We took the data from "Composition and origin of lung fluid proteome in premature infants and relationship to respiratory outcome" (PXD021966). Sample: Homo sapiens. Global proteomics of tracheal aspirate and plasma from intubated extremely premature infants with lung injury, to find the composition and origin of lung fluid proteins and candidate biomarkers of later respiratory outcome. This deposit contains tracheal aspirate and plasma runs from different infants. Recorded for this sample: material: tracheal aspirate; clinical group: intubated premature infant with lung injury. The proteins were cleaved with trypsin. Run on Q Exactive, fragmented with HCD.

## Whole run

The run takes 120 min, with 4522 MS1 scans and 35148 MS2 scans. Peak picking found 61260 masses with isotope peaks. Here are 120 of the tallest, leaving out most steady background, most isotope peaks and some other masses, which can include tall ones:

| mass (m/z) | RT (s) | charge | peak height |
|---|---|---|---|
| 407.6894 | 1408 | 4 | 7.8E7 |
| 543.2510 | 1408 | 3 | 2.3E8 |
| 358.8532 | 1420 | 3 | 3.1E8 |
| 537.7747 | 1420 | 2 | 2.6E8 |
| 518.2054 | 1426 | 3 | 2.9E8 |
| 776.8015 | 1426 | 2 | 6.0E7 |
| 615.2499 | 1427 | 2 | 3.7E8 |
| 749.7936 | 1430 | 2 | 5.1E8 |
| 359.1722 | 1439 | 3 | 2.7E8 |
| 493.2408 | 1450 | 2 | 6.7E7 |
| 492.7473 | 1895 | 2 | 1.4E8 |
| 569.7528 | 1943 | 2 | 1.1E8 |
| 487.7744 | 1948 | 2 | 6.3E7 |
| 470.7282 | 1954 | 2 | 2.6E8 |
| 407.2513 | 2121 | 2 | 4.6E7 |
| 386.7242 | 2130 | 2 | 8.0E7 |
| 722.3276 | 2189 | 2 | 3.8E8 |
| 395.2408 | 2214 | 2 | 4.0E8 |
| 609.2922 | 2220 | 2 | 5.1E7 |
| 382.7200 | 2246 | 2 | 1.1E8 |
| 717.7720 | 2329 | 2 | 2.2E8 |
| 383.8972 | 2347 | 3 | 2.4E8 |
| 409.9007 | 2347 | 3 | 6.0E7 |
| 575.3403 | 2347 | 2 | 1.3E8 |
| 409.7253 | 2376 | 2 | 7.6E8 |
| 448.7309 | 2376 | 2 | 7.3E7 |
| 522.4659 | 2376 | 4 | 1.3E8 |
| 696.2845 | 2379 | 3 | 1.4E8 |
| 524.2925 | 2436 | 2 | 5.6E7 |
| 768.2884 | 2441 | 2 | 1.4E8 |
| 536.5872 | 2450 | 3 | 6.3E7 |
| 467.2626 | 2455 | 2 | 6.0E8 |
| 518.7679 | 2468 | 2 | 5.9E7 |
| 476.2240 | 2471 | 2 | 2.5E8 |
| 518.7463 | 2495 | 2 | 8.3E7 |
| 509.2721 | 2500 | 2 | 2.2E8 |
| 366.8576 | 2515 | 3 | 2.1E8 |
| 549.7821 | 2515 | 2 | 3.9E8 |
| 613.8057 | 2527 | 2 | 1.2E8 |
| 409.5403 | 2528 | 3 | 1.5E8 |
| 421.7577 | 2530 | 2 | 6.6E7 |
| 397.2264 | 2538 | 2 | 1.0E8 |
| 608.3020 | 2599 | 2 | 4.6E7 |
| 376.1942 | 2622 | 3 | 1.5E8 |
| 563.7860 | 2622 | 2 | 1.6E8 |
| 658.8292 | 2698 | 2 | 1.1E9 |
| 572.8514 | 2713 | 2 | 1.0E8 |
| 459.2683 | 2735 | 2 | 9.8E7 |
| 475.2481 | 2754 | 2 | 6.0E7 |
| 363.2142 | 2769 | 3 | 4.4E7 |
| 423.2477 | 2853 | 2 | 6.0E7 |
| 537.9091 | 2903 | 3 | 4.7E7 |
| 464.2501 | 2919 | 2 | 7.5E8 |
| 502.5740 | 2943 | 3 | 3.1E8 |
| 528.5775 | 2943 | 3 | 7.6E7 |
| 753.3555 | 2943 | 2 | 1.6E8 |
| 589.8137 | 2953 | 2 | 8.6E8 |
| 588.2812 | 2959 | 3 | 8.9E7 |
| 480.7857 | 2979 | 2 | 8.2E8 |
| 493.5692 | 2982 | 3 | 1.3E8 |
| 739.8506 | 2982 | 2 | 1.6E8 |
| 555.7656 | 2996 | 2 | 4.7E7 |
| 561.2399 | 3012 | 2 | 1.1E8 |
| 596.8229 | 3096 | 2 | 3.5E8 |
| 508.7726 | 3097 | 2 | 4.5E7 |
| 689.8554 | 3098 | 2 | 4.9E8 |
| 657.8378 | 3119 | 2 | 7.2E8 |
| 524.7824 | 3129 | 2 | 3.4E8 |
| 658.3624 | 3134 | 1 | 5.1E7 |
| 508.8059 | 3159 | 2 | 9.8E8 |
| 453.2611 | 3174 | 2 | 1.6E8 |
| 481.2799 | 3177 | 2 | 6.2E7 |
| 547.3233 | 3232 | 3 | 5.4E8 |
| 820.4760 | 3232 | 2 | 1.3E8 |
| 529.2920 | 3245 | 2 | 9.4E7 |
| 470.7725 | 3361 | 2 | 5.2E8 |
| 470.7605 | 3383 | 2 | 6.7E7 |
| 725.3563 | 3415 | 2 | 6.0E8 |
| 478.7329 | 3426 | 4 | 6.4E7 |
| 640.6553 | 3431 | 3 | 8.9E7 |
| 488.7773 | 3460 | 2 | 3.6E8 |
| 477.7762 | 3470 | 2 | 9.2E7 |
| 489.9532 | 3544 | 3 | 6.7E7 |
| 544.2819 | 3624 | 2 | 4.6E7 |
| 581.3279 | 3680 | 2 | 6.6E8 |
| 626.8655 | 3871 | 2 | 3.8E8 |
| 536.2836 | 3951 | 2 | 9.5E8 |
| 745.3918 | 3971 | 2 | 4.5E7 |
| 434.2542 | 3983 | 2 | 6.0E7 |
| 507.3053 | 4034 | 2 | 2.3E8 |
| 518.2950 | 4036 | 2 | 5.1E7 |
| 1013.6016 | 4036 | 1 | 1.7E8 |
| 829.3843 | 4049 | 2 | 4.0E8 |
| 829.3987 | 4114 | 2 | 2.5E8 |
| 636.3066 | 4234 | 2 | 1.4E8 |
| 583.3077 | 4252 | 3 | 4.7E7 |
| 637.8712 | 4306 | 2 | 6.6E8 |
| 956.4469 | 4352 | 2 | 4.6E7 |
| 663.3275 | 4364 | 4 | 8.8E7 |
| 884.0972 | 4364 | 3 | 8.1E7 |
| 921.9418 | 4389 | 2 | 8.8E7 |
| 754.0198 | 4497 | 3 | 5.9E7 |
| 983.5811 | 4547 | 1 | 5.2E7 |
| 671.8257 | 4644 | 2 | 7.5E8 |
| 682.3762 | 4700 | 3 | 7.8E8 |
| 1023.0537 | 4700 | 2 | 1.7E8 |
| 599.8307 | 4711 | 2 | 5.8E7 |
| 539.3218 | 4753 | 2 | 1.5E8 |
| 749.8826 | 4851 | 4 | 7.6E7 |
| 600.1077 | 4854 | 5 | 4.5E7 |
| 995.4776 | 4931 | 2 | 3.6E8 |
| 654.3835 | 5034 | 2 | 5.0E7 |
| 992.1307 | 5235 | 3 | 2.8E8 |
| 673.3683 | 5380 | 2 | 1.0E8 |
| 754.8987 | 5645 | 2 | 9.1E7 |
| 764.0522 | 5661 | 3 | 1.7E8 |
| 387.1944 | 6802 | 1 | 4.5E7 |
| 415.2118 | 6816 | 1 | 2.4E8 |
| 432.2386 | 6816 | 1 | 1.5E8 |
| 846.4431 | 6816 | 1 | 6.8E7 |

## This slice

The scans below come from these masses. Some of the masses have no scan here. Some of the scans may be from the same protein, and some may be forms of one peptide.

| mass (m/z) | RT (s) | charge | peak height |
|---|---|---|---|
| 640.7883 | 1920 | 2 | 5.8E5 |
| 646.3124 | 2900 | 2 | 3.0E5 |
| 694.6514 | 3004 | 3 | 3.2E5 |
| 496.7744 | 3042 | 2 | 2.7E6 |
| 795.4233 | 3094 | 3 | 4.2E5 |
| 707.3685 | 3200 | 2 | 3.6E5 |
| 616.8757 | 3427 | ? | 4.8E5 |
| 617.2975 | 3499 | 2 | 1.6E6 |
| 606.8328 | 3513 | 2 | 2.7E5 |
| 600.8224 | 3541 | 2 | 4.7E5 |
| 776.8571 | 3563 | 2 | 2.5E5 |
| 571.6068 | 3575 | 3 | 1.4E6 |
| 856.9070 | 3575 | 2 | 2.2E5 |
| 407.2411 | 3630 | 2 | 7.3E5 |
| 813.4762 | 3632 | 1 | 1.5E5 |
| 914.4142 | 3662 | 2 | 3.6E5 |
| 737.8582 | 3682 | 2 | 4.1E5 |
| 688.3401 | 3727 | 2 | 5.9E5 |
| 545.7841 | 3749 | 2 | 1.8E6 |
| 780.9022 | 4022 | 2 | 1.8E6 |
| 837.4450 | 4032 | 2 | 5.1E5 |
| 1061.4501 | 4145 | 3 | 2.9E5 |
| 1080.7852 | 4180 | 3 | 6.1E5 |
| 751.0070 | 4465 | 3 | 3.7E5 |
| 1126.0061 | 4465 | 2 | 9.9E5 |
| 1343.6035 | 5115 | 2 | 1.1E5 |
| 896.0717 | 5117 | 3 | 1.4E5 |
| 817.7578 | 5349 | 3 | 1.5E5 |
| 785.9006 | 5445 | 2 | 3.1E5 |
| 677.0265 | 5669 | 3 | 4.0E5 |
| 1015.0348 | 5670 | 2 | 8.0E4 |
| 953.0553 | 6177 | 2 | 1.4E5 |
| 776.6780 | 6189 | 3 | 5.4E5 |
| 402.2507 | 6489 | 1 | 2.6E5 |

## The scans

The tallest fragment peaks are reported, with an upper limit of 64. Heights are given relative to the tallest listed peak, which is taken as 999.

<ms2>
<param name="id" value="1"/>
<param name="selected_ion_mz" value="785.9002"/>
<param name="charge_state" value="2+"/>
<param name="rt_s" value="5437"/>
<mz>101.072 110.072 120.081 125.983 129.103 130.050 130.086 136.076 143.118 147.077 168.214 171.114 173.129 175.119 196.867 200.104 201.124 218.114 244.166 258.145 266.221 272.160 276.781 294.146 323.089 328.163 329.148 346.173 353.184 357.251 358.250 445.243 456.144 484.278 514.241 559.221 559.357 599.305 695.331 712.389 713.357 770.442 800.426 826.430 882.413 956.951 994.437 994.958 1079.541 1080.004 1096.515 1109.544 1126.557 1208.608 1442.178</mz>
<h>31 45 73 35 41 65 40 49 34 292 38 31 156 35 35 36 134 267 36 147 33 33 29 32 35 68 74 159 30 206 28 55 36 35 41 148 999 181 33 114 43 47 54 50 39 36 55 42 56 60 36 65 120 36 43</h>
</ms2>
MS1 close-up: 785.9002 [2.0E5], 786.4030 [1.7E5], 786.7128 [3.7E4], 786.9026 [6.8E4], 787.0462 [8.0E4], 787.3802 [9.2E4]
ID: LDLQEINNWVQAQ (secure)
Assignments:
ion	m/z
imm Q	101.072
y1-NH3	130.050
y1	147.077
y2-H2O	200.104
a2	201.124
y2	218.114
y3-H2O	328.163
y3-NH3	329.148
y3	346.173
y4	445.243
internal-LQEI	484.278
internal-NNWV	514.241
b5	599.305
b6	712.389
b7	826.430
b9	1126.557
b10-NH3	1208.608

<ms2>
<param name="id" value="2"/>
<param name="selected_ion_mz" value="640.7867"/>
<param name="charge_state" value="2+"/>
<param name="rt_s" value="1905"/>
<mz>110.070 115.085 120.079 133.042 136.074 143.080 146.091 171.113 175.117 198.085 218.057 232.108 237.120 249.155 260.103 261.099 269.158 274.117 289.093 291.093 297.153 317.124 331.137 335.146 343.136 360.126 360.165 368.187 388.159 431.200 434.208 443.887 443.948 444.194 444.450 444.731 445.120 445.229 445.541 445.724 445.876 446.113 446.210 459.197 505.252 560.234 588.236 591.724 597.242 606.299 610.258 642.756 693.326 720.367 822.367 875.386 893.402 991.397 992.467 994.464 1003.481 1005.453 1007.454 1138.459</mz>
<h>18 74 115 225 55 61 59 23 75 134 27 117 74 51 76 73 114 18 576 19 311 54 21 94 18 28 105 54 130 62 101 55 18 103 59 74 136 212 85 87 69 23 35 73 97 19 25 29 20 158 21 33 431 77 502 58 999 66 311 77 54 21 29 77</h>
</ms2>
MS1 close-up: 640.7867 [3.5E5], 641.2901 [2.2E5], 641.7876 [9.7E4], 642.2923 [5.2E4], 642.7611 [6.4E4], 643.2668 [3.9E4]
ID: AGC[Carbamidomethyl]VAESTAVC[Carbamidomethyl]R (secure)
Assignments:
ion	m/z
imm C(cam)	133.042
internal-VA	171.113
y1	175.117
internal-GC[Carbamidomethyl]	218.057
internal-C[Carbamidomethyl]V-CO	232.108
internal-C[Carbamidomethyl]V	260.103
a3	261.099
b3	289.093
internal-GC[Carbamidomethyl]V	317.124
internal-C[Carbamidomethyl]VA	331.137
y2	335.146
a4	360.165
b4	388.159
a5	431.200
y3	434.208
b5	459.197
y4	505.252
b6	588.236
y5	606.299
y6	693.326
y7	822.367
y8-H2O	875.386
y8	893.402
y9	992.467

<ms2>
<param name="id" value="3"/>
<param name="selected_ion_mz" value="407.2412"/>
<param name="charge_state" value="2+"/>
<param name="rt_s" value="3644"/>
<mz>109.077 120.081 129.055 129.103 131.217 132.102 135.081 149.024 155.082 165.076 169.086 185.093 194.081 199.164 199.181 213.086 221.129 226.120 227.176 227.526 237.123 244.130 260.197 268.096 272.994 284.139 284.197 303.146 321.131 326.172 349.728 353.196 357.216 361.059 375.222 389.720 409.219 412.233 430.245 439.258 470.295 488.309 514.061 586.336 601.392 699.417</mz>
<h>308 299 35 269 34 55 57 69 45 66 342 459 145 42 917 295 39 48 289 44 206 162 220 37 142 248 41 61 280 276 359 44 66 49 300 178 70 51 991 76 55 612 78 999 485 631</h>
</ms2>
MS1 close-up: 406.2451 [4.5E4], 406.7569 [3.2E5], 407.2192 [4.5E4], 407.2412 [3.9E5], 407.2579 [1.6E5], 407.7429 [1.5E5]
ID: DPLDLLK (probable)
Assignments:
ion	m/z
y1-H2O	129.103
a2	185.093
b2	213.086
y2	260.197
b3	326.172
y6++	349.728
internal-PLDL	439.258
y4-H2O	470.295
y4	488.309
y5	601.392

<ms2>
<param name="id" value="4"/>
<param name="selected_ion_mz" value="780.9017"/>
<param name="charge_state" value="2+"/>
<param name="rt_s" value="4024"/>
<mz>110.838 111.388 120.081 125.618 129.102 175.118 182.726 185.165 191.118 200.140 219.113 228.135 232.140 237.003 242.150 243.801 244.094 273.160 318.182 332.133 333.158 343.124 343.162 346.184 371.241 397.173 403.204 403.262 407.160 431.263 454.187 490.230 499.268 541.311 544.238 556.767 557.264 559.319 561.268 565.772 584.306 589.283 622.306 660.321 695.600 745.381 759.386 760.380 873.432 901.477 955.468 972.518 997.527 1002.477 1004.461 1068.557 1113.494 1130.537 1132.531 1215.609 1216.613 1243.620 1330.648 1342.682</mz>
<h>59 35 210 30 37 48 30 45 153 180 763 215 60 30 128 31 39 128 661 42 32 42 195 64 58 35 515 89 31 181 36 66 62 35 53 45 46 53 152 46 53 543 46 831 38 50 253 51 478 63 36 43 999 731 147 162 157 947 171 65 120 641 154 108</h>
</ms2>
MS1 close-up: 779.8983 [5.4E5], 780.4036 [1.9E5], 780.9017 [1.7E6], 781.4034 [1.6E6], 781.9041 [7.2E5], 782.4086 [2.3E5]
ID: FAVLQENVAWGNGR (secure)
Assignments:
ion	m/z
imm F	120.081
y1	175.118
a2	191.118
b2	219.113
y2	232.140
internal-LQ	242.150
internal-EN	244.094
b3	318.182
internal-ENV	343.162
y3	346.184
y4	403.204
b4	431.263
b5-H2O	541.311
y10-H2O++	556.767
y10-NH3++	557.264
b5	559.319
y10++	565.772
y5	589.283
y11++	622.306
y6	660.321
y7	759.386
y8	873.432
b8	901.477
b9	972.518
y9	1002.477
y10-NH3	1113.494
y10	1130.537
b11	1215.609
y11	1243.620
y12	1342.682

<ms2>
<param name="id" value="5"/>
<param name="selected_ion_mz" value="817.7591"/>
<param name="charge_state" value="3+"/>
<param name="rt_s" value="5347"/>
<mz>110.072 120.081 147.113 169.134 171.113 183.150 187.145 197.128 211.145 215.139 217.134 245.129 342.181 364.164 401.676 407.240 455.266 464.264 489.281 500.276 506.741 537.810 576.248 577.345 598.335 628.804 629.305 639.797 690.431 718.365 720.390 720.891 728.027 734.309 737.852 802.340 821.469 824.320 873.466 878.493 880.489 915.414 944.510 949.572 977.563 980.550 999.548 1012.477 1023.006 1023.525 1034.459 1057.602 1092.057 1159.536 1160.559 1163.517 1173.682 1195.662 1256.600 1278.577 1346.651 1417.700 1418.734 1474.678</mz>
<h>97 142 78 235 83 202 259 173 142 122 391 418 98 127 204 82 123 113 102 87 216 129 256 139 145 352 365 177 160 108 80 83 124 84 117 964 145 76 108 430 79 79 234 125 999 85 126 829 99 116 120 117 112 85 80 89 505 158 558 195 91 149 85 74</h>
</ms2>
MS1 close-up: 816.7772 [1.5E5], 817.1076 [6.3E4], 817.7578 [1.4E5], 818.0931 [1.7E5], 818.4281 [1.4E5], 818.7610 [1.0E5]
ID: no confident match

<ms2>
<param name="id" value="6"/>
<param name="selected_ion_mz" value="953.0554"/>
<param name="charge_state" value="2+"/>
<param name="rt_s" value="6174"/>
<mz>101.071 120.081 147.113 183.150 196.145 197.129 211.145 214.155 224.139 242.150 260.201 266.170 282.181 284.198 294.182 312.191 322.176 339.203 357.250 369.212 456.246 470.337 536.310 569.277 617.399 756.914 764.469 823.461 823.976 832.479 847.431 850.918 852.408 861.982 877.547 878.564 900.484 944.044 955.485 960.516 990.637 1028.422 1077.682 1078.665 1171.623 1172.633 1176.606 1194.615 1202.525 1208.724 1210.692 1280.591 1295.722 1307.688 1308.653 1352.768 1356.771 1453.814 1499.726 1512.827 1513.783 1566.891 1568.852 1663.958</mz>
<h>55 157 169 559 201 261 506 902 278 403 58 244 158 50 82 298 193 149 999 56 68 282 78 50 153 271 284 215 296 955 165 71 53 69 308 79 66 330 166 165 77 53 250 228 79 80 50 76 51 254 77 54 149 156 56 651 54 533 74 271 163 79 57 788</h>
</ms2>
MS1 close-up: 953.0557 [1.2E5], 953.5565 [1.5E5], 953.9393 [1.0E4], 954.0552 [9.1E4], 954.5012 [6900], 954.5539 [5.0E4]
ID: QLPLTGSMSIIFFLPLK (secure)
Assignments:
ion	m/z
a1	101.071
imm F	120.081
y1	147.113
internal-LP-CO	183.150
internal-LP	211.145
a2	214.155
b2-H2O	224.139
b2	242.150
y2	260.201
internal-PLT-H2O	294.182
internal-PLT	312.191
b3-NH3	322.176
b3	339.203
y3	357.250
internal-PLTG	369.212
internal-PLTGS	456.246
y4	470.337
b5-NH3	536.310
y5	617.399
y6	764.469
y15-H2O++	823.461
y15-NH3++	823.976
y15++	832.479
y7	877.547
p-H2O++	944.044
y8	990.637
y9	1077.682
y10	1208.724
y11	1295.722
y12	1352.768
y13	1453.814
y14	1566.891
y15	1663.958

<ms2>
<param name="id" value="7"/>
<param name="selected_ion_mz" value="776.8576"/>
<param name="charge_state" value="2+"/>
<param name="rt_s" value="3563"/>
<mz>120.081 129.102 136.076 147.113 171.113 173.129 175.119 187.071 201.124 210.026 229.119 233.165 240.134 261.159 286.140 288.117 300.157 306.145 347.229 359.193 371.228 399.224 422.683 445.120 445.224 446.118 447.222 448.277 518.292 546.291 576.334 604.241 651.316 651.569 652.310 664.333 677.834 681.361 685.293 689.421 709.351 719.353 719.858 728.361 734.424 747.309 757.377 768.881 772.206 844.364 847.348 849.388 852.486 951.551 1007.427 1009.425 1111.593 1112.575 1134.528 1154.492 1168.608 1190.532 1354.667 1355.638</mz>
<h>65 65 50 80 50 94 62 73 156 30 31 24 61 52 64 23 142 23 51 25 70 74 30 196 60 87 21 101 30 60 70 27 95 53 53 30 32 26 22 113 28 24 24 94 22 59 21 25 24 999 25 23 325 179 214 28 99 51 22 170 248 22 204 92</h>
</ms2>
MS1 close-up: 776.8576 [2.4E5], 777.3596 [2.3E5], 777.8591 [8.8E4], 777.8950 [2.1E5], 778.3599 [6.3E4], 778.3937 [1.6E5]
ID: LGEVFYPGPEC[Carbamidomethyl]ER (secure)
Assignments:
ion	m/z
imm F	120.081
imm Y	136.076
b2	171.113
y1	175.119
internal-GEV	286.140
b3	300.157
a4	371.228
b4	399.224
y7++	422.683
b5	546.291
a6	681.361
b6	709.351
y6	747.309
y7	844.364
y8	1007.427
y9	1154.492

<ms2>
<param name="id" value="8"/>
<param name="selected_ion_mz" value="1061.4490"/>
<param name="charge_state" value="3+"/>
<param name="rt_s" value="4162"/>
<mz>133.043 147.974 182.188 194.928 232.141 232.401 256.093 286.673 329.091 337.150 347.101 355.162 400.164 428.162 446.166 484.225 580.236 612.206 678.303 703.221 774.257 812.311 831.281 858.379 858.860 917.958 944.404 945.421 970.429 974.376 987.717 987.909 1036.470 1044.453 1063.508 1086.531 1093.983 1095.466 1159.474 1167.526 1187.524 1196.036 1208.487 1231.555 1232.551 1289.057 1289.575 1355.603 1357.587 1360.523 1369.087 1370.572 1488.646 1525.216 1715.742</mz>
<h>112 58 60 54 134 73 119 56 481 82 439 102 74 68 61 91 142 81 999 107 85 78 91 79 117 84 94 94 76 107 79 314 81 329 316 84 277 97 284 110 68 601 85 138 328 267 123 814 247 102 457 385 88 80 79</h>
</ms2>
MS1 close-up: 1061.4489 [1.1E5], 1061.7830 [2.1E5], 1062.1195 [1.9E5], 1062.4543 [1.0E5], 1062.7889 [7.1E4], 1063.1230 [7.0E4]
ID: EGC[Carbamidomethyl]VC[Carbamidomethyl]DAGFVLSGDTC[Carbamidomethyl]VPVGQC[Carbamidomethyl]GC[Carbamidomethyl]LHDGR (secure)
Assignments:
ion	m/z
imm C(cam)	133.043
y2	232.141
b3-H2O	329.091
b3	347.101
b4-H2O	428.162
b4	446.166
y4	484.225
y10++	580.236
y12++	678.303
b6-H2O	703.221
b7-H2O	774.257
b8-H2O	831.281
y15++	858.379
y17++	944.404
y8	974.376
y18++	987.909
y19++	1044.453
y20++	1093.983
y10	1159.474
y21++	1167.526
y22-NH3++	1187.524
y22++	1196.036
b11	1208.487
y23++	1231.555
y24++	1289.057
y12	1355.603
y25++	1369.087
y15	1715.742

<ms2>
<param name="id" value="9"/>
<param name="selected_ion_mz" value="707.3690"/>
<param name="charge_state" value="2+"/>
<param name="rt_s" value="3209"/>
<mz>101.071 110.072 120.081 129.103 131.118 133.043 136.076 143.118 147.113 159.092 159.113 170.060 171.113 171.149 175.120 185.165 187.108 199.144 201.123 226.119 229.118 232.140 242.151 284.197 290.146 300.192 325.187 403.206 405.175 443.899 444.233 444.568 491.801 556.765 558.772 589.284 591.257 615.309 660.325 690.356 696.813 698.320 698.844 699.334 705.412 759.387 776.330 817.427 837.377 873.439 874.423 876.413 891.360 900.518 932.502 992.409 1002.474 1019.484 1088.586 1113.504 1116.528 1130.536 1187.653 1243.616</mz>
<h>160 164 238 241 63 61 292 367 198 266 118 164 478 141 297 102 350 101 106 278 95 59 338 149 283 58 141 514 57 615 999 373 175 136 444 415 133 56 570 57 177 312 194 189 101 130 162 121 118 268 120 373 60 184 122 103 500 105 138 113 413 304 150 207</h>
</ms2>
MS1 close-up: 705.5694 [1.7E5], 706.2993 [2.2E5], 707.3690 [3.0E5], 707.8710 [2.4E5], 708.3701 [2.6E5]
Compared with scan 4, the neutral mass is about 147.07 Da lighter. The peaks in common include that scan's y4, y5, y6, y7, y8, y9, y10 and y11. Shifted by that mass: scan 4's b3 to 171.113 (b2 here), b4 to 284.197 (b3 here).
ID: AVLQENVAWGNGR (secure)
Assignments:
ion	m/z
imm Q	101.071
a2	143.118
imm W	159.092
b2	171.113
y1	175.120
y2	232.140
b3	284.197
y4	403.206
y10-H2O++	556.765
y5	589.284
y6	660.325
p-NH3++	698.844
y7	759.387
y8	873.439
y9	1002.474
y10-NH3	1113.504
y10	1130.536
y11	1243.616

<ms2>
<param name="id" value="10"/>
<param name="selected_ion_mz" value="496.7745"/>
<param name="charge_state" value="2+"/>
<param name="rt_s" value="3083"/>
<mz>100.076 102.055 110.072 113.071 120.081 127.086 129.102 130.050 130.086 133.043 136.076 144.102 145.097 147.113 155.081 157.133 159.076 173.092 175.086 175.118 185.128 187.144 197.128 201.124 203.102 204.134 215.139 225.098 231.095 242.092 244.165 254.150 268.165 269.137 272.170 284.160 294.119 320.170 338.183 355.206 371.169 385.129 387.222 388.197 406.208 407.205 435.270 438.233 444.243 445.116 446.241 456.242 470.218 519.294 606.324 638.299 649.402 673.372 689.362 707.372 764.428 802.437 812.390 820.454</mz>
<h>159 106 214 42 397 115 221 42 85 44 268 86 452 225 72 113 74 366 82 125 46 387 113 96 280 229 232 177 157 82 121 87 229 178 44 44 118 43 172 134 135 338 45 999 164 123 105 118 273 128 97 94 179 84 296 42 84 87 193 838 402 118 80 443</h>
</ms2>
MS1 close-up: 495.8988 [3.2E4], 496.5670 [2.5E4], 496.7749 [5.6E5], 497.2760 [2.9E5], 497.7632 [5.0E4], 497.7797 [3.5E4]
ID: TAITTPNFK (favoured)
Assignments:
ion	m/z
imm F	120.081
y1-H2O	129.102
y1-NH3	130.086
a2	145.097
y1	147.113
b2-H2O	155.081
b2	173.092
b3-H2O	268.165
b4	387.222
y5	606.324
y6-H2O	689.362
y6	707.372
y7-H2O	802.437
y7	820.454

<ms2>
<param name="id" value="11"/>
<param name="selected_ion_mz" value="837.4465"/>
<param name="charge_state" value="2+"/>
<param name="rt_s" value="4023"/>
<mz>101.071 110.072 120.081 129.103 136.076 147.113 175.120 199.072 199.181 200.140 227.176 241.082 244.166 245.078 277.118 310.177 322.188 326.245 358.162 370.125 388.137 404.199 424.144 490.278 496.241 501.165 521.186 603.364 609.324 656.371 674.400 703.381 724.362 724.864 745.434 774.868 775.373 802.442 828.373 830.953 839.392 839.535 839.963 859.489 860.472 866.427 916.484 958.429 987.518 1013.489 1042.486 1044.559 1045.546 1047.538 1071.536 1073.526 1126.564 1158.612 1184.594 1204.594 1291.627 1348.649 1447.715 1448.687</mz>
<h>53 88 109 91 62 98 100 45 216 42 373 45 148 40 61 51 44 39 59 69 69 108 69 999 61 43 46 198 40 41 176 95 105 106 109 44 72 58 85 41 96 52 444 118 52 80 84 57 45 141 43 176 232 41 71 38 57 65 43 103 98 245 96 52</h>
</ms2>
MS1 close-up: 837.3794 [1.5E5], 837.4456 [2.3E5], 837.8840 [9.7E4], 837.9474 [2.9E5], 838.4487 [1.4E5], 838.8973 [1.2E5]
ID: LLVGSC[Carbamidomethyl]GQNAALPAFR (secure)
Assignments:
ion	m/z
imm Q	101.071
imm F	120.081
y1	175.120
a2	199.181
b2	227.176
y2	322.188
b3	326.245
y4	490.278
y5	603.364
y6	674.400
y14++	724.362
y14++ iso1	724.864
y7	745.434
y8	859.489
y10	1044.559
b11	1071.536
y11	1204.594
y12	1291.627
y13	1348.649
y14	1447.715

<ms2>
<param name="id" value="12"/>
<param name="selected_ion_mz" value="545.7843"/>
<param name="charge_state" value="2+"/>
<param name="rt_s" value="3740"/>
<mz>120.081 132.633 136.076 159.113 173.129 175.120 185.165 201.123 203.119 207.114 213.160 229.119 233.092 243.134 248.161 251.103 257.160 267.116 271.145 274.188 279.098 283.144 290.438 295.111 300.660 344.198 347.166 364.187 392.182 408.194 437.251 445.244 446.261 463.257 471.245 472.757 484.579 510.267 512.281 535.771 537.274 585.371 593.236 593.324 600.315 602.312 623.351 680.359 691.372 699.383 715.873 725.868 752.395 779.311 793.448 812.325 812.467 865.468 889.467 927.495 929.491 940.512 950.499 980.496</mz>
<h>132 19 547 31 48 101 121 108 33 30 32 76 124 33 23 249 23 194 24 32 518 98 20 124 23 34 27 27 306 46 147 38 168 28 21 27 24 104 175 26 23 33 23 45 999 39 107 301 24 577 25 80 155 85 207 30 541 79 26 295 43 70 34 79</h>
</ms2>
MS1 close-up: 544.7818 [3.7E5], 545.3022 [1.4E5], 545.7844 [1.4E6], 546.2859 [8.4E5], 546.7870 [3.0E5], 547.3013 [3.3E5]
ID: YDLVYYVR (secure)
Assignments:
ion	m/z
imm Y	136.076
y1	175.120
internal-LV-CO	185.165
internal-DL-CO	201.123
internal-LV	213.160
internal-DL	229.119
a2	251.103
y2-NH3	257.160
y2	274.188
b2	279.098
y4++	300.660
a3	364.187
b3	392.182
y3	437.251
p-NH3++	537.274
y4	600.315
y5	699.383
y6	812.467
y7	927.495

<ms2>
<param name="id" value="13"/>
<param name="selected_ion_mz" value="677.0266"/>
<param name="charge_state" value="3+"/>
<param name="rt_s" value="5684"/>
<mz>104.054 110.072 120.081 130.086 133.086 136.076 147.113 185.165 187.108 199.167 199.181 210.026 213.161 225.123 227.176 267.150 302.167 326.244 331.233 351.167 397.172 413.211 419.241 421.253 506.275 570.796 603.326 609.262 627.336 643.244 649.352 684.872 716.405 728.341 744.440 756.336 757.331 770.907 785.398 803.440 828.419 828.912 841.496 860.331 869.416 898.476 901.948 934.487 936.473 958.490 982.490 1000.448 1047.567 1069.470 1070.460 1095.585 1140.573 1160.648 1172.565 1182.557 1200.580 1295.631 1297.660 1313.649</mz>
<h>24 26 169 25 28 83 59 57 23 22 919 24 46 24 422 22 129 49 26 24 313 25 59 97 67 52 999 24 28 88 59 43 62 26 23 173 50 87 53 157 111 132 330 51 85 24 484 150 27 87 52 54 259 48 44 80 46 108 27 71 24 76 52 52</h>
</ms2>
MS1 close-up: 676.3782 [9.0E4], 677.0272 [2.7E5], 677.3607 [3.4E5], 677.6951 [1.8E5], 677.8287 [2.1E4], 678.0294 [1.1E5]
ID: LLFDGDAHLLMSIPSPFR (secure)
Assignments:
ion	m/z
imm M	104.054
imm H	110.072
imm F	120.081
a2	199.181
b2	227.176
y5++	302.167
y3	419.241
y4	506.275
y5	603.326
y11++	649.352
y12++	684.872
y6	716.405
y14++	770.907
y7	803.440
y15++	828.419
b8	869.416
y16++	901.948
y8	934.487
y17++	958.490
b9	982.490
y9	1047.567
b10	1095.585
y10	1160.648
b12-H2O	1295.631
b12	1313.649

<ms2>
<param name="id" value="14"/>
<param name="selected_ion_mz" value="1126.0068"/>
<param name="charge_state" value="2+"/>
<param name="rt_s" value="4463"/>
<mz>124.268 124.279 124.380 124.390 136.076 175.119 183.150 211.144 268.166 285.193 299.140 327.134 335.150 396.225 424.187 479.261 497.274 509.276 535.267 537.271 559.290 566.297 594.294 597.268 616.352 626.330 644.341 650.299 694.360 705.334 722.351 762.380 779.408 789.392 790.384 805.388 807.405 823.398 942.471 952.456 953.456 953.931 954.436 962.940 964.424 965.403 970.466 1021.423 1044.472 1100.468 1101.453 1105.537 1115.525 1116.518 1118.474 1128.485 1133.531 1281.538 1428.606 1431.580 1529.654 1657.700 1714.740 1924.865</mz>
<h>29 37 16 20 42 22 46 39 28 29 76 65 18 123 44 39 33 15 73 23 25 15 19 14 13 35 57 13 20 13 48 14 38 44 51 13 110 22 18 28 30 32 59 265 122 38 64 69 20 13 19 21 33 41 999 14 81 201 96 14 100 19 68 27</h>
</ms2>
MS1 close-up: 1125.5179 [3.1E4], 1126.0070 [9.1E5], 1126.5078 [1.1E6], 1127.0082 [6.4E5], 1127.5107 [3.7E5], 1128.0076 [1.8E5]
ID: YYPLGQTFYPGPGC[Carbamidomethyl]DSLC[Carbamidomethyl]R (secure)
Assignments:
ion	m/z
imm Y	136.076
y1	175.119
internal-PL-CO	183.150
internal-PL	211.144
internal-PLG	268.166
a2	299.140
b2	327.134
y2	335.150
internal-PLGQ	396.225
b3	424.187
internal-PLGQT	497.274
a4	509.276
y4	535.267
b4	537.271
a5	566.297
b5	594.294
internal-PLGQTF	644.341
y5	650.299
a6	694.360
b6	722.351
b7-H2O	805.388
b7	823.398
a8	942.471
b8-H2O	952.456
b8-H2O iso1	953.456
y17-H2O++	953.931
y17-H2O++ iso1	954.436
y17++	962.940
b8	970.466
y9	1021.423
y18++	1044.472
y10-H2O	1100.468
y10-NH3	1101.453
a9	1105.537
b9-H2O	1115.525
y10	1118.474
b9	1133.531
y11	1281.538
y12	1428.606
y13	1529.654
y14	1657.700
y15	1714.740
y17	1924.865

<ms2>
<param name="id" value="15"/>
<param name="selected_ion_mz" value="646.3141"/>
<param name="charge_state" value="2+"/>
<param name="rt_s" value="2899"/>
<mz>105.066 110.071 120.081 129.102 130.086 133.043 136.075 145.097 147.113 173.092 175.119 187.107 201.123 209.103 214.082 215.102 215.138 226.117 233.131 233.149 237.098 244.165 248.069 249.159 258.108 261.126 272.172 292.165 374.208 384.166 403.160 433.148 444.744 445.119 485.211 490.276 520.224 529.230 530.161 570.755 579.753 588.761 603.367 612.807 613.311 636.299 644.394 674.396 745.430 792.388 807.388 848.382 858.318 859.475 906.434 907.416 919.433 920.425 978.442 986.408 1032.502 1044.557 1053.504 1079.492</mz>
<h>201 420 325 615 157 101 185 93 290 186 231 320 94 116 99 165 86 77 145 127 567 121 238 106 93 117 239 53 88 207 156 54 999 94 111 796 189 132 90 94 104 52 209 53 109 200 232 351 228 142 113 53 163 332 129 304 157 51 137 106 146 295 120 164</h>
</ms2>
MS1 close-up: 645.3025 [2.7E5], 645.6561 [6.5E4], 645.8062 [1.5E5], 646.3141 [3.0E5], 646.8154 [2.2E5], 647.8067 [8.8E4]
Against scan 11, this peptide measures about 382.26 Da lighter. Shared peaks include scan 11's y1, y4, y5, y6, y7, y8 and y10.
ID: SC[Carbamidomethyl]GQNAALPAFR (secure)
Assignments:
ion	m/z
imm F	120.081
imm C(cam)	133.043
y1	175.119
b2	248.069
b4	433.148
y4	490.276
b5-NH3	530.161
y5	603.367
y6	674.396
y7	745.430
y8	859.475
y10	1044.557

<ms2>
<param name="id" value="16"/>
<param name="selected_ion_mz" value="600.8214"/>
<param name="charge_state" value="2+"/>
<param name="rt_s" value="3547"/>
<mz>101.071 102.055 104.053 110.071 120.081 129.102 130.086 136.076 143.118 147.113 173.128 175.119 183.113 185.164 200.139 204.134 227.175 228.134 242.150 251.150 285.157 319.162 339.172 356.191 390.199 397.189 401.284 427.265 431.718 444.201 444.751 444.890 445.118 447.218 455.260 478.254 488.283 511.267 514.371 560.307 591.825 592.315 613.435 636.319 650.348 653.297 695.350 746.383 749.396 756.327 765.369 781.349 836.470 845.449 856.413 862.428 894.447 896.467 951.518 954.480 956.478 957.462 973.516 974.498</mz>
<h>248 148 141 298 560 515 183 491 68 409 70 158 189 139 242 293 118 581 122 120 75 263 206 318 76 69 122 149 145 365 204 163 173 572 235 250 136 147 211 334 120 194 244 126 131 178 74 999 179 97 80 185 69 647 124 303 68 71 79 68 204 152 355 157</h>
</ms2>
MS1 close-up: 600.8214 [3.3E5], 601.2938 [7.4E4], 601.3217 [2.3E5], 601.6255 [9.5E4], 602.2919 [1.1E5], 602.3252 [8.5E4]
ID: AGVQVWLGAN[Deamidated]GK (secure)
Assignments:
ion	m/z
a2	101.071
y1-H2O	129.102
y1-NH3	130.086
y1	147.113
a3	200.139
y2	204.134
b3	228.134
internal-LGA	242.150
internal-GVQ	285.157
y3	319.162
b4-NH3	339.172
b4	356.191
y4	390.199
a5	427.265
y5	447.218
b5	455.260
y6	560.307
p-NH3++	592.315
y7	746.383
y8	845.449
y9-NH3	956.478
y9	973.516

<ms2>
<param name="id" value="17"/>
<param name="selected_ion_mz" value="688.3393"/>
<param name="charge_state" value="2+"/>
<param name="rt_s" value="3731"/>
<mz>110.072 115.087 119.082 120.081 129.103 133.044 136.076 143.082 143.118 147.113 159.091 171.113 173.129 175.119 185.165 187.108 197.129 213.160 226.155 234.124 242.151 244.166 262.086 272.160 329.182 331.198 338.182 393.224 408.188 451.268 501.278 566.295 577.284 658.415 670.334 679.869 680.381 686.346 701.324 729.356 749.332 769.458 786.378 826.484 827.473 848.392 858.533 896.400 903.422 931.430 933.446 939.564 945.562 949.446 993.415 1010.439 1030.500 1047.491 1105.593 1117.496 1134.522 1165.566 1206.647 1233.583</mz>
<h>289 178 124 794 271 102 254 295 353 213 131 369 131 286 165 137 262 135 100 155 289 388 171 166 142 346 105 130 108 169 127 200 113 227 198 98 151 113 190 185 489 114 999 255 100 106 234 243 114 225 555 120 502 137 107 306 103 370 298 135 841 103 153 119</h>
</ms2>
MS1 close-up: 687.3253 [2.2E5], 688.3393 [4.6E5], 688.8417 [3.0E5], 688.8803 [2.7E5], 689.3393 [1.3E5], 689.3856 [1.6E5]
ID: AAVSNFGYDLYR (secure)
Assignments:
ion	m/z
a2	115.087
imm F	120.081
imm Y	136.076
b2	143.082
y1	175.119
b3	242.151
b4	329.182
y2	338.182
y3	451.268
y4	566.295
y5	729.356
y6	786.378
y7	933.446
y8	1047.491
y9-NH3	1117.496
y9	1134.522
y10	1233.583

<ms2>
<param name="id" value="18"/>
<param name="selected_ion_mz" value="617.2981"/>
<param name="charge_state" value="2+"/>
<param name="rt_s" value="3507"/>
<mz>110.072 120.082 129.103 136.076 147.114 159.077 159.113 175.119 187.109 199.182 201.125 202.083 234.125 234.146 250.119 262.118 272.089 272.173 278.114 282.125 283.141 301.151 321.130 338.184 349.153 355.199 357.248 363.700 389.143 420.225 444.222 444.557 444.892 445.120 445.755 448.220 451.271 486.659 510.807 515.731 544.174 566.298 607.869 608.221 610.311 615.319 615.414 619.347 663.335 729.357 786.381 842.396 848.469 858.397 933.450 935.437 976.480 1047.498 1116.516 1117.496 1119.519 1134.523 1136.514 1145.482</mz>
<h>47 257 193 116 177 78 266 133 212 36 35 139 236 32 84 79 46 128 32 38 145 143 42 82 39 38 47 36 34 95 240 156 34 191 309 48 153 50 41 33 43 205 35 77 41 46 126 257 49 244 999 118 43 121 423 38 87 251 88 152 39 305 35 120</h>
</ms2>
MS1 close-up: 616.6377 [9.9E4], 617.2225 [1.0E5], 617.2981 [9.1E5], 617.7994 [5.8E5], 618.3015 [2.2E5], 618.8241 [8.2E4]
Compared with scan 17, this peptide measures about 142.08 Da lighter. Shared peaks include scan 17's y2, y3, y4, y5, y6, y7, y8 and y9.
ID: VSNFGYDLYR (secure)
Assignments:
ion	m/z
imm F	120.082
imm Y	136.076
a2	159.113
y1	175.119
b2	187.109
internal-SN	202.083
internal-NF-CO	234.125
internal-NF	262.118
b3-H2O	283.141
b3	301.151
y2	338.184
internal-SNF	349.153
a4	420.225
b4	448.220
y3	451.271
y8-NH3++	515.731
y4	566.298
y5	729.357
y6	786.381
y7	933.450
y8	1047.498
y9-H2O	1116.516
y9-NH3	1117.496
y9	1134.523

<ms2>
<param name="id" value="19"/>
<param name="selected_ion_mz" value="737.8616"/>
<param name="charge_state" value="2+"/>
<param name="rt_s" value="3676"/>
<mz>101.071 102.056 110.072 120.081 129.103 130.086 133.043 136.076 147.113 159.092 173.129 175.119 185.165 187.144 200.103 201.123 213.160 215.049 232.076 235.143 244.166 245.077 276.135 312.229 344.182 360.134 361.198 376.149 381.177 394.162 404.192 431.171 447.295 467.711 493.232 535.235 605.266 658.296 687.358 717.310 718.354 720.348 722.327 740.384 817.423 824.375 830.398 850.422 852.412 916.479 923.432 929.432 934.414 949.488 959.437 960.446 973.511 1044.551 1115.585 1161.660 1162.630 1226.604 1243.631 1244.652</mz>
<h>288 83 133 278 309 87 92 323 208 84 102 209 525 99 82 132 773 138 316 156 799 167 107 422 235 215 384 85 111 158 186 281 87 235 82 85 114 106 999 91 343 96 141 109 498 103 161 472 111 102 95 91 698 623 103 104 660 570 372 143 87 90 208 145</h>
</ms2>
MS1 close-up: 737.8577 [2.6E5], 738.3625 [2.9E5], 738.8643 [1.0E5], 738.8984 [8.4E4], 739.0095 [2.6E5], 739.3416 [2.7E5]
ID: AC[Carbamidomethyl]QAAGVVIEDWR (secure)
Assignments:
ion	m/z
imm Q	101.071
imm E	102.056
imm C(cam)	133.043
imm W	159.092
y1	175.119
internal-AAG	200.103
b2	232.076
internal-VVI	312.229
b3	360.134
y2	361.198
b4	431.171
y4	605.266
b7	658.296
y5	718.354
y6	817.423
y7	916.479
y8	973.511
y9	1044.551
y10	1115.585
y11-NH3	1226.604
y11	1243.631

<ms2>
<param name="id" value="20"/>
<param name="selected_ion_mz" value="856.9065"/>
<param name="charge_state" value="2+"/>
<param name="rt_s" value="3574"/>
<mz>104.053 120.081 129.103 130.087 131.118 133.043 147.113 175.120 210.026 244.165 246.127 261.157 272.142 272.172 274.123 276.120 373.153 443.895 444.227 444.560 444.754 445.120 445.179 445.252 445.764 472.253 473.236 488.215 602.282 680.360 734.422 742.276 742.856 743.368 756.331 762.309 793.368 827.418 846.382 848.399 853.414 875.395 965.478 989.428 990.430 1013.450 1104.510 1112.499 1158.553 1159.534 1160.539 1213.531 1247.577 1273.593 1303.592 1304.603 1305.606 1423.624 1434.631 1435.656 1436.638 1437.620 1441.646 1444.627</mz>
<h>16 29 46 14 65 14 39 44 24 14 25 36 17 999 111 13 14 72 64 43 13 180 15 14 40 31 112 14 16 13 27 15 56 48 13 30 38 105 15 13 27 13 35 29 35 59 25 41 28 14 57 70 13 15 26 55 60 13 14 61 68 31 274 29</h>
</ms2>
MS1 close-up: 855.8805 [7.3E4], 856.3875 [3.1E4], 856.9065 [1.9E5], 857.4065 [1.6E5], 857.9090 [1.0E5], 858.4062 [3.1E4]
ID: LDGPFAVC[Carbamidomethyl]HDTLDPR (secure)
Assignments:
ion	m/z
imm F	120.081
imm C(cam)	133.043
y1	175.120
y2	272.172
y13++	742.856
p-NH3++	848.399
y7	853.414
y8	1013.450
b10	1112.499
b11	1213.531
b13-H2O	1423.624
b13	1441.646

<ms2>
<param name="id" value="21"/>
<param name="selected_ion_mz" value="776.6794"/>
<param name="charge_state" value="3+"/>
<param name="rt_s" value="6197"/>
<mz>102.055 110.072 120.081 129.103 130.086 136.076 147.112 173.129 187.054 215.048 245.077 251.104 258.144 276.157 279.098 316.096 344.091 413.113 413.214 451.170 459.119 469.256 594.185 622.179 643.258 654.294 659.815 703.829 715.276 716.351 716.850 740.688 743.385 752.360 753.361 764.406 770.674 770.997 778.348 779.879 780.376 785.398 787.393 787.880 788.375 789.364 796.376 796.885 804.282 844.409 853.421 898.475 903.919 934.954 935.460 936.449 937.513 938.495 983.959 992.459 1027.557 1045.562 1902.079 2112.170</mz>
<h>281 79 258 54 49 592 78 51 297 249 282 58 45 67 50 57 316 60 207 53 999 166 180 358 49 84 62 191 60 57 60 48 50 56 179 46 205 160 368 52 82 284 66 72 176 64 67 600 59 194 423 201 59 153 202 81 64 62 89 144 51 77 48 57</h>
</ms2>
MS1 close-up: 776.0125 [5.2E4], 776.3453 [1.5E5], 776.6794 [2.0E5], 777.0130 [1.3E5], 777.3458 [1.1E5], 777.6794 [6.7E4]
ID: unassigned

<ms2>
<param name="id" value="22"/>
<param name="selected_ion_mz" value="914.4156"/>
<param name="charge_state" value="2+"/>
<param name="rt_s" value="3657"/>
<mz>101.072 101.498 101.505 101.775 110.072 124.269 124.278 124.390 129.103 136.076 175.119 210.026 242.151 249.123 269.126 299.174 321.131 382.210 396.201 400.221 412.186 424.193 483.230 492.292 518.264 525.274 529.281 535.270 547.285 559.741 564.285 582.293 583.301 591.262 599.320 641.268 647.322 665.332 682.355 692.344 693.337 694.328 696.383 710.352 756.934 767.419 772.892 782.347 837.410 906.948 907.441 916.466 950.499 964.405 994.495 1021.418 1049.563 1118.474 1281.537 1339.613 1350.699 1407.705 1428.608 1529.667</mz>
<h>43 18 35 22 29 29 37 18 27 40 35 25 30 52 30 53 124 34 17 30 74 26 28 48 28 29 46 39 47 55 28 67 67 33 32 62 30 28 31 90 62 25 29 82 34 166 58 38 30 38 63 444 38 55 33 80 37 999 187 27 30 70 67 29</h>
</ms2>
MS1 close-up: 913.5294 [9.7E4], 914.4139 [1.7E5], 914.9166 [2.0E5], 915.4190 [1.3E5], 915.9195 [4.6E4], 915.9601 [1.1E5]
Compared with scan 14, this peptide measures about 423.18 Da lighter. The peaks in common include scan 14's y1, y4, y9, y10, y11, y12 and y13. Moved by the same mass: scan 14's b6 to 299.174 (b3 here), b7 to 400.221 (b4 here), b8 to 547.285 (b5 here), b9 to 710.352 (b6 here).
ID: LGQTFYPGPGC[Carbamidomethyl]DSLC[Carbamidomethyl]R (secure)
Assignments:
ion	m/z
imm Q	101.072
imm Y	136.076
y1	175.119
internal-TF	249.123
b3	299.174
b4-H2O	382.210
b4	400.221
internal-TFY	412.186
b5-H2O	529.281
y4	535.270
b5	547.285
y10++	559.741
y11++	641.268
a6	682.355
b6-H2O	692.344
b6	710.352
y8	964.405
y9	1021.418
y10	1118.474
y11	1281.537
y12	1428.608
y13	1529.667

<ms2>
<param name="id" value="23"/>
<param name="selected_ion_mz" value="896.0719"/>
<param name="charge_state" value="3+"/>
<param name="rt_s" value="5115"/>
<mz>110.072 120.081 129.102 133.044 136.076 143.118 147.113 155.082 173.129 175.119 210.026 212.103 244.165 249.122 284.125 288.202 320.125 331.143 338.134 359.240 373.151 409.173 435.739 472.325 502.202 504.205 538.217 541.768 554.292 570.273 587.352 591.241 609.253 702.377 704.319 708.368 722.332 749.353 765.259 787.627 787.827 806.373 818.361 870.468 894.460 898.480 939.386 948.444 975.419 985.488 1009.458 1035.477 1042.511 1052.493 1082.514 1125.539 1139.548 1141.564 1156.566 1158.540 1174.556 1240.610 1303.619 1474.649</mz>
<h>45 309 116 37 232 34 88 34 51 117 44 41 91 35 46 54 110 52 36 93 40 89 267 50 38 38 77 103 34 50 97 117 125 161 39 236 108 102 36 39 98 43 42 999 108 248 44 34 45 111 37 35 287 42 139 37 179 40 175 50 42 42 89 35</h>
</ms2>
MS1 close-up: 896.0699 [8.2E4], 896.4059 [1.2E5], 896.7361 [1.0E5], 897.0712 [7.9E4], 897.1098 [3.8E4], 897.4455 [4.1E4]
ID: SSYAEALC[Carbamidomethyl]GLC[Carbamidomethyl]GNFNGDPADDLALR (secure)
Assignments:
ion	m/z
imm F	120.081
imm C(cam)	133.044
imm Y	136.076
y1	175.119
internal-DPA	284.125
y2	288.202
b3-H2O	320.125
internal-LC[Carbamidomethyl]G	331.143
b3	338.134
y3	359.240
b4	409.173
y8++	435.739
y4	472.325
b5	538.217
y11-NH3++	570.273
y5	587.352
b6-H2O	591.241
b6	609.253
y6	702.377
b7-H2O	704.319
b7	722.332
y8	870.468
b9	939.386
y9	985.488
y10	1042.511
y11-NH3	1139.548
y11	1156.566
y12	1303.619

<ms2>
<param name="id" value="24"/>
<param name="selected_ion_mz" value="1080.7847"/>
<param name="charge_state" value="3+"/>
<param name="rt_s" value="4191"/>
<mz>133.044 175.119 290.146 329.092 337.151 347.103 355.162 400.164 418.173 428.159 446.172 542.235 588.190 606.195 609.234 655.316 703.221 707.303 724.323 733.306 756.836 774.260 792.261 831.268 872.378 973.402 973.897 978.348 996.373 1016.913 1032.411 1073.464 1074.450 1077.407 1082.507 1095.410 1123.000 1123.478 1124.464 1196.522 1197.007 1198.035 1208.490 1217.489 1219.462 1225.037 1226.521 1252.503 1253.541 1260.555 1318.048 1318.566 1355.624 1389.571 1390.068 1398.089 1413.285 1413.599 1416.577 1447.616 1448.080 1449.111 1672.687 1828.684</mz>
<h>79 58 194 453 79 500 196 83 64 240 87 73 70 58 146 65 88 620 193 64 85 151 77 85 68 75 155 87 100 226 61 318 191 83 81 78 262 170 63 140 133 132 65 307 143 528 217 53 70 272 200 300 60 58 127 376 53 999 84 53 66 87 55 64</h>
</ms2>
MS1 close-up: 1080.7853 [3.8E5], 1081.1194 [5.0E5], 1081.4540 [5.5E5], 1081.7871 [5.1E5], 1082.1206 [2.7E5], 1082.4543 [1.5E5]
ID: EGC[Carbamidomethyl]VC[Carbamidomethyl]DAGFVLSGDTC[Carbamidomethyl]VPVGQC[Carbamidomethyl]GC[Carbamidomethyl]LHDDR (secure)
Assignments:
ion	m/z
imm C(cam)	133.044
y1	175.119
y2	290.146
b3-H2O	329.092
b3	347.103
a4	418.173
b4-H2O	428.159
b4	446.172
y4	542.235
b5-H2O	588.190
b5	606.195
y10++	609.234
y5	655.316
b6-H2O	703.221
y12++	707.303
y13++	756.836
b7-H2O	774.260
b7	792.261
b8-H2O	831.268
y7	872.378
y17++	973.402
y17++ iso1	973.897
b9-H2O	978.348
b9	996.373
y18++	1016.913
y8	1032.411
y19++	1073.464
b10-H2O	1077.407
b10	1095.410
y20++	1123.000
y21++	1196.522
b11	1208.490
y10	1217.489
y22++	1225.037
y23++	1260.555
y24++	1318.048
y25-NH3++	1389.571
y25-NH3++ iso1	1390.068
y25++	1398.089
y12	1413.599
y26++	1447.616
y14	1672.687

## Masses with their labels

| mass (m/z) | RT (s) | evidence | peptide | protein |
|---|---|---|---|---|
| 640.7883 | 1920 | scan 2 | AGC[Carbamidomethyl]VAESTAVC[Carbamidomethyl]R | FCGBP |
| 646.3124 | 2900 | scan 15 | SC[Carbamidomethyl]GQNAALPAFR | FCGBP |
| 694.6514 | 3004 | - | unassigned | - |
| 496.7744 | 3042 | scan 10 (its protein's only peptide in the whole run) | TAITTPNFK (uncertain) | NUSAP1, if the peptide is right (rests on one peptide) |
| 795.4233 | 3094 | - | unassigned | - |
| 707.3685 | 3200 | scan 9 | AVLQENVAWGNGR | FCGBP |
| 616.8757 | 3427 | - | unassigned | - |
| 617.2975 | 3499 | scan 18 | VSNFGYDLYR | SERPINF1 |
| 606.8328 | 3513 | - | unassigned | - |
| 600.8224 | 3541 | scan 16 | AGVQVWLGAN[Deamidated]GK | FCGBP |
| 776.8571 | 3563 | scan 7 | LGEVFYPGPEC[Carbamidomethyl]ER | FCGBP |
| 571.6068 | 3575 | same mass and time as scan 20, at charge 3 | LDGPFAVC[Carbamidomethyl]HDTLDPR | FCGBP |
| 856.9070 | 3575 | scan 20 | LDGPFAVC[Carbamidomethyl]HDTLDPR | FCGBP |
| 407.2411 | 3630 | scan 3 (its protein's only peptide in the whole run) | DPLDLLK | FRMPD1 (rests on one peptide) |
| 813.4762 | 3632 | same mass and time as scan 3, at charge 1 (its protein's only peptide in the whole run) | DPLDLLK | FRMPD1 (rests on one peptide) |
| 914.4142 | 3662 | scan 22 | LGQTFYPGPGC[Carbamidomethyl]DSLC[Carbamidomethyl]R | FCGBP |
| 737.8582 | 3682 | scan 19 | AC[Carbamidomethyl]QAAGVVIEDWR | FCGBP |
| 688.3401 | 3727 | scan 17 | AAVSNFGYDLYR | SERPINF1 |
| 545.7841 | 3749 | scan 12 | YDLVYYVR | FCGBP |
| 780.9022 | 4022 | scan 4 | FAVLQENVAWGNGR | FCGBP |
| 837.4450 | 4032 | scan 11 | LLVGSC[Carbamidomethyl]GQNAALPAFR | FCGBP |
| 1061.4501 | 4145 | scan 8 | EGC[Carbamidomethyl]VC[Carbamidomethyl]DAGFVLSGDTC[Carbamidomethyl]VPVGQC[Carbamidomethyl]GC[Carbamidomethyl]LHDGR | FCGBP |
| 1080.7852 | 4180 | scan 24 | EGC[Carbamidomethyl]VC[Carbamidomethyl]DAGFVLSGDTC[Carbamidomethyl]VPVGQC[Carbamidomethyl]GC[Carbamidomethyl]LHDDR | FCGBP |
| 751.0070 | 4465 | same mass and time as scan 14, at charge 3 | YYPLGQTFYPGPGC[Carbamidomethyl]DSLC[Carbamidomethyl]R | FCGBP |
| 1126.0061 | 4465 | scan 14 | YYPLGQTFYPGPGC[Carbamidomethyl]DSLC[Carbamidomethyl]R | FCGBP |
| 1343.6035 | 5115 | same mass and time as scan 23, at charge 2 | SSYAEALC[Carbamidomethyl]GLC[Carbamidomethyl]GNFNGDPADDLALR | FCGBP |
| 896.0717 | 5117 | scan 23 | SSYAEALC[Carbamidomethyl]GLC[Carbamidomethyl]GNFNGDPADDLALR | FCGBP |
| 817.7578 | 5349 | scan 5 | unassigned | - |
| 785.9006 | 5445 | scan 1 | LDLQEINNWVQAQ | SERPINF1 |
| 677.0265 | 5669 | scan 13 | LLFDGDAHLLMSIPSPFR | FCGBP |
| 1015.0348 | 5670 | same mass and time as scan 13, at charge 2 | LLFDGDAHLLMSIPSPFR | FCGBP |
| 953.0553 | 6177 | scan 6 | QLPLTGSMSIIFFLPLK | SERPINF1 |
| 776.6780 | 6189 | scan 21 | unassigned | - |
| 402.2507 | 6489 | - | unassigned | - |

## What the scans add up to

- Scans 1, 6, 17 and 18: 4 peptides of Pigment epithelium-derived factor (SERPINF1, P36955). These scans cover residues 56-67, 175-187 and 265-281 of its 418 residues.
- Scans 2, 4, 7, 8, 9, 11, 12, 13, 14, 15, 16, 19, 20, 22, 23 and 24: 16 peptides of IgGFc-binding protein (FCGBP, Q9Y6R7). These scans cover residues 462-473, 680-694, 889-904, 993-1017, 1291-1304, 1368-1375, 1929-1941, 2369-2416, 4771-4799, 4803-4815, 4962-4979 and 5344-5355 of its 5405 residues.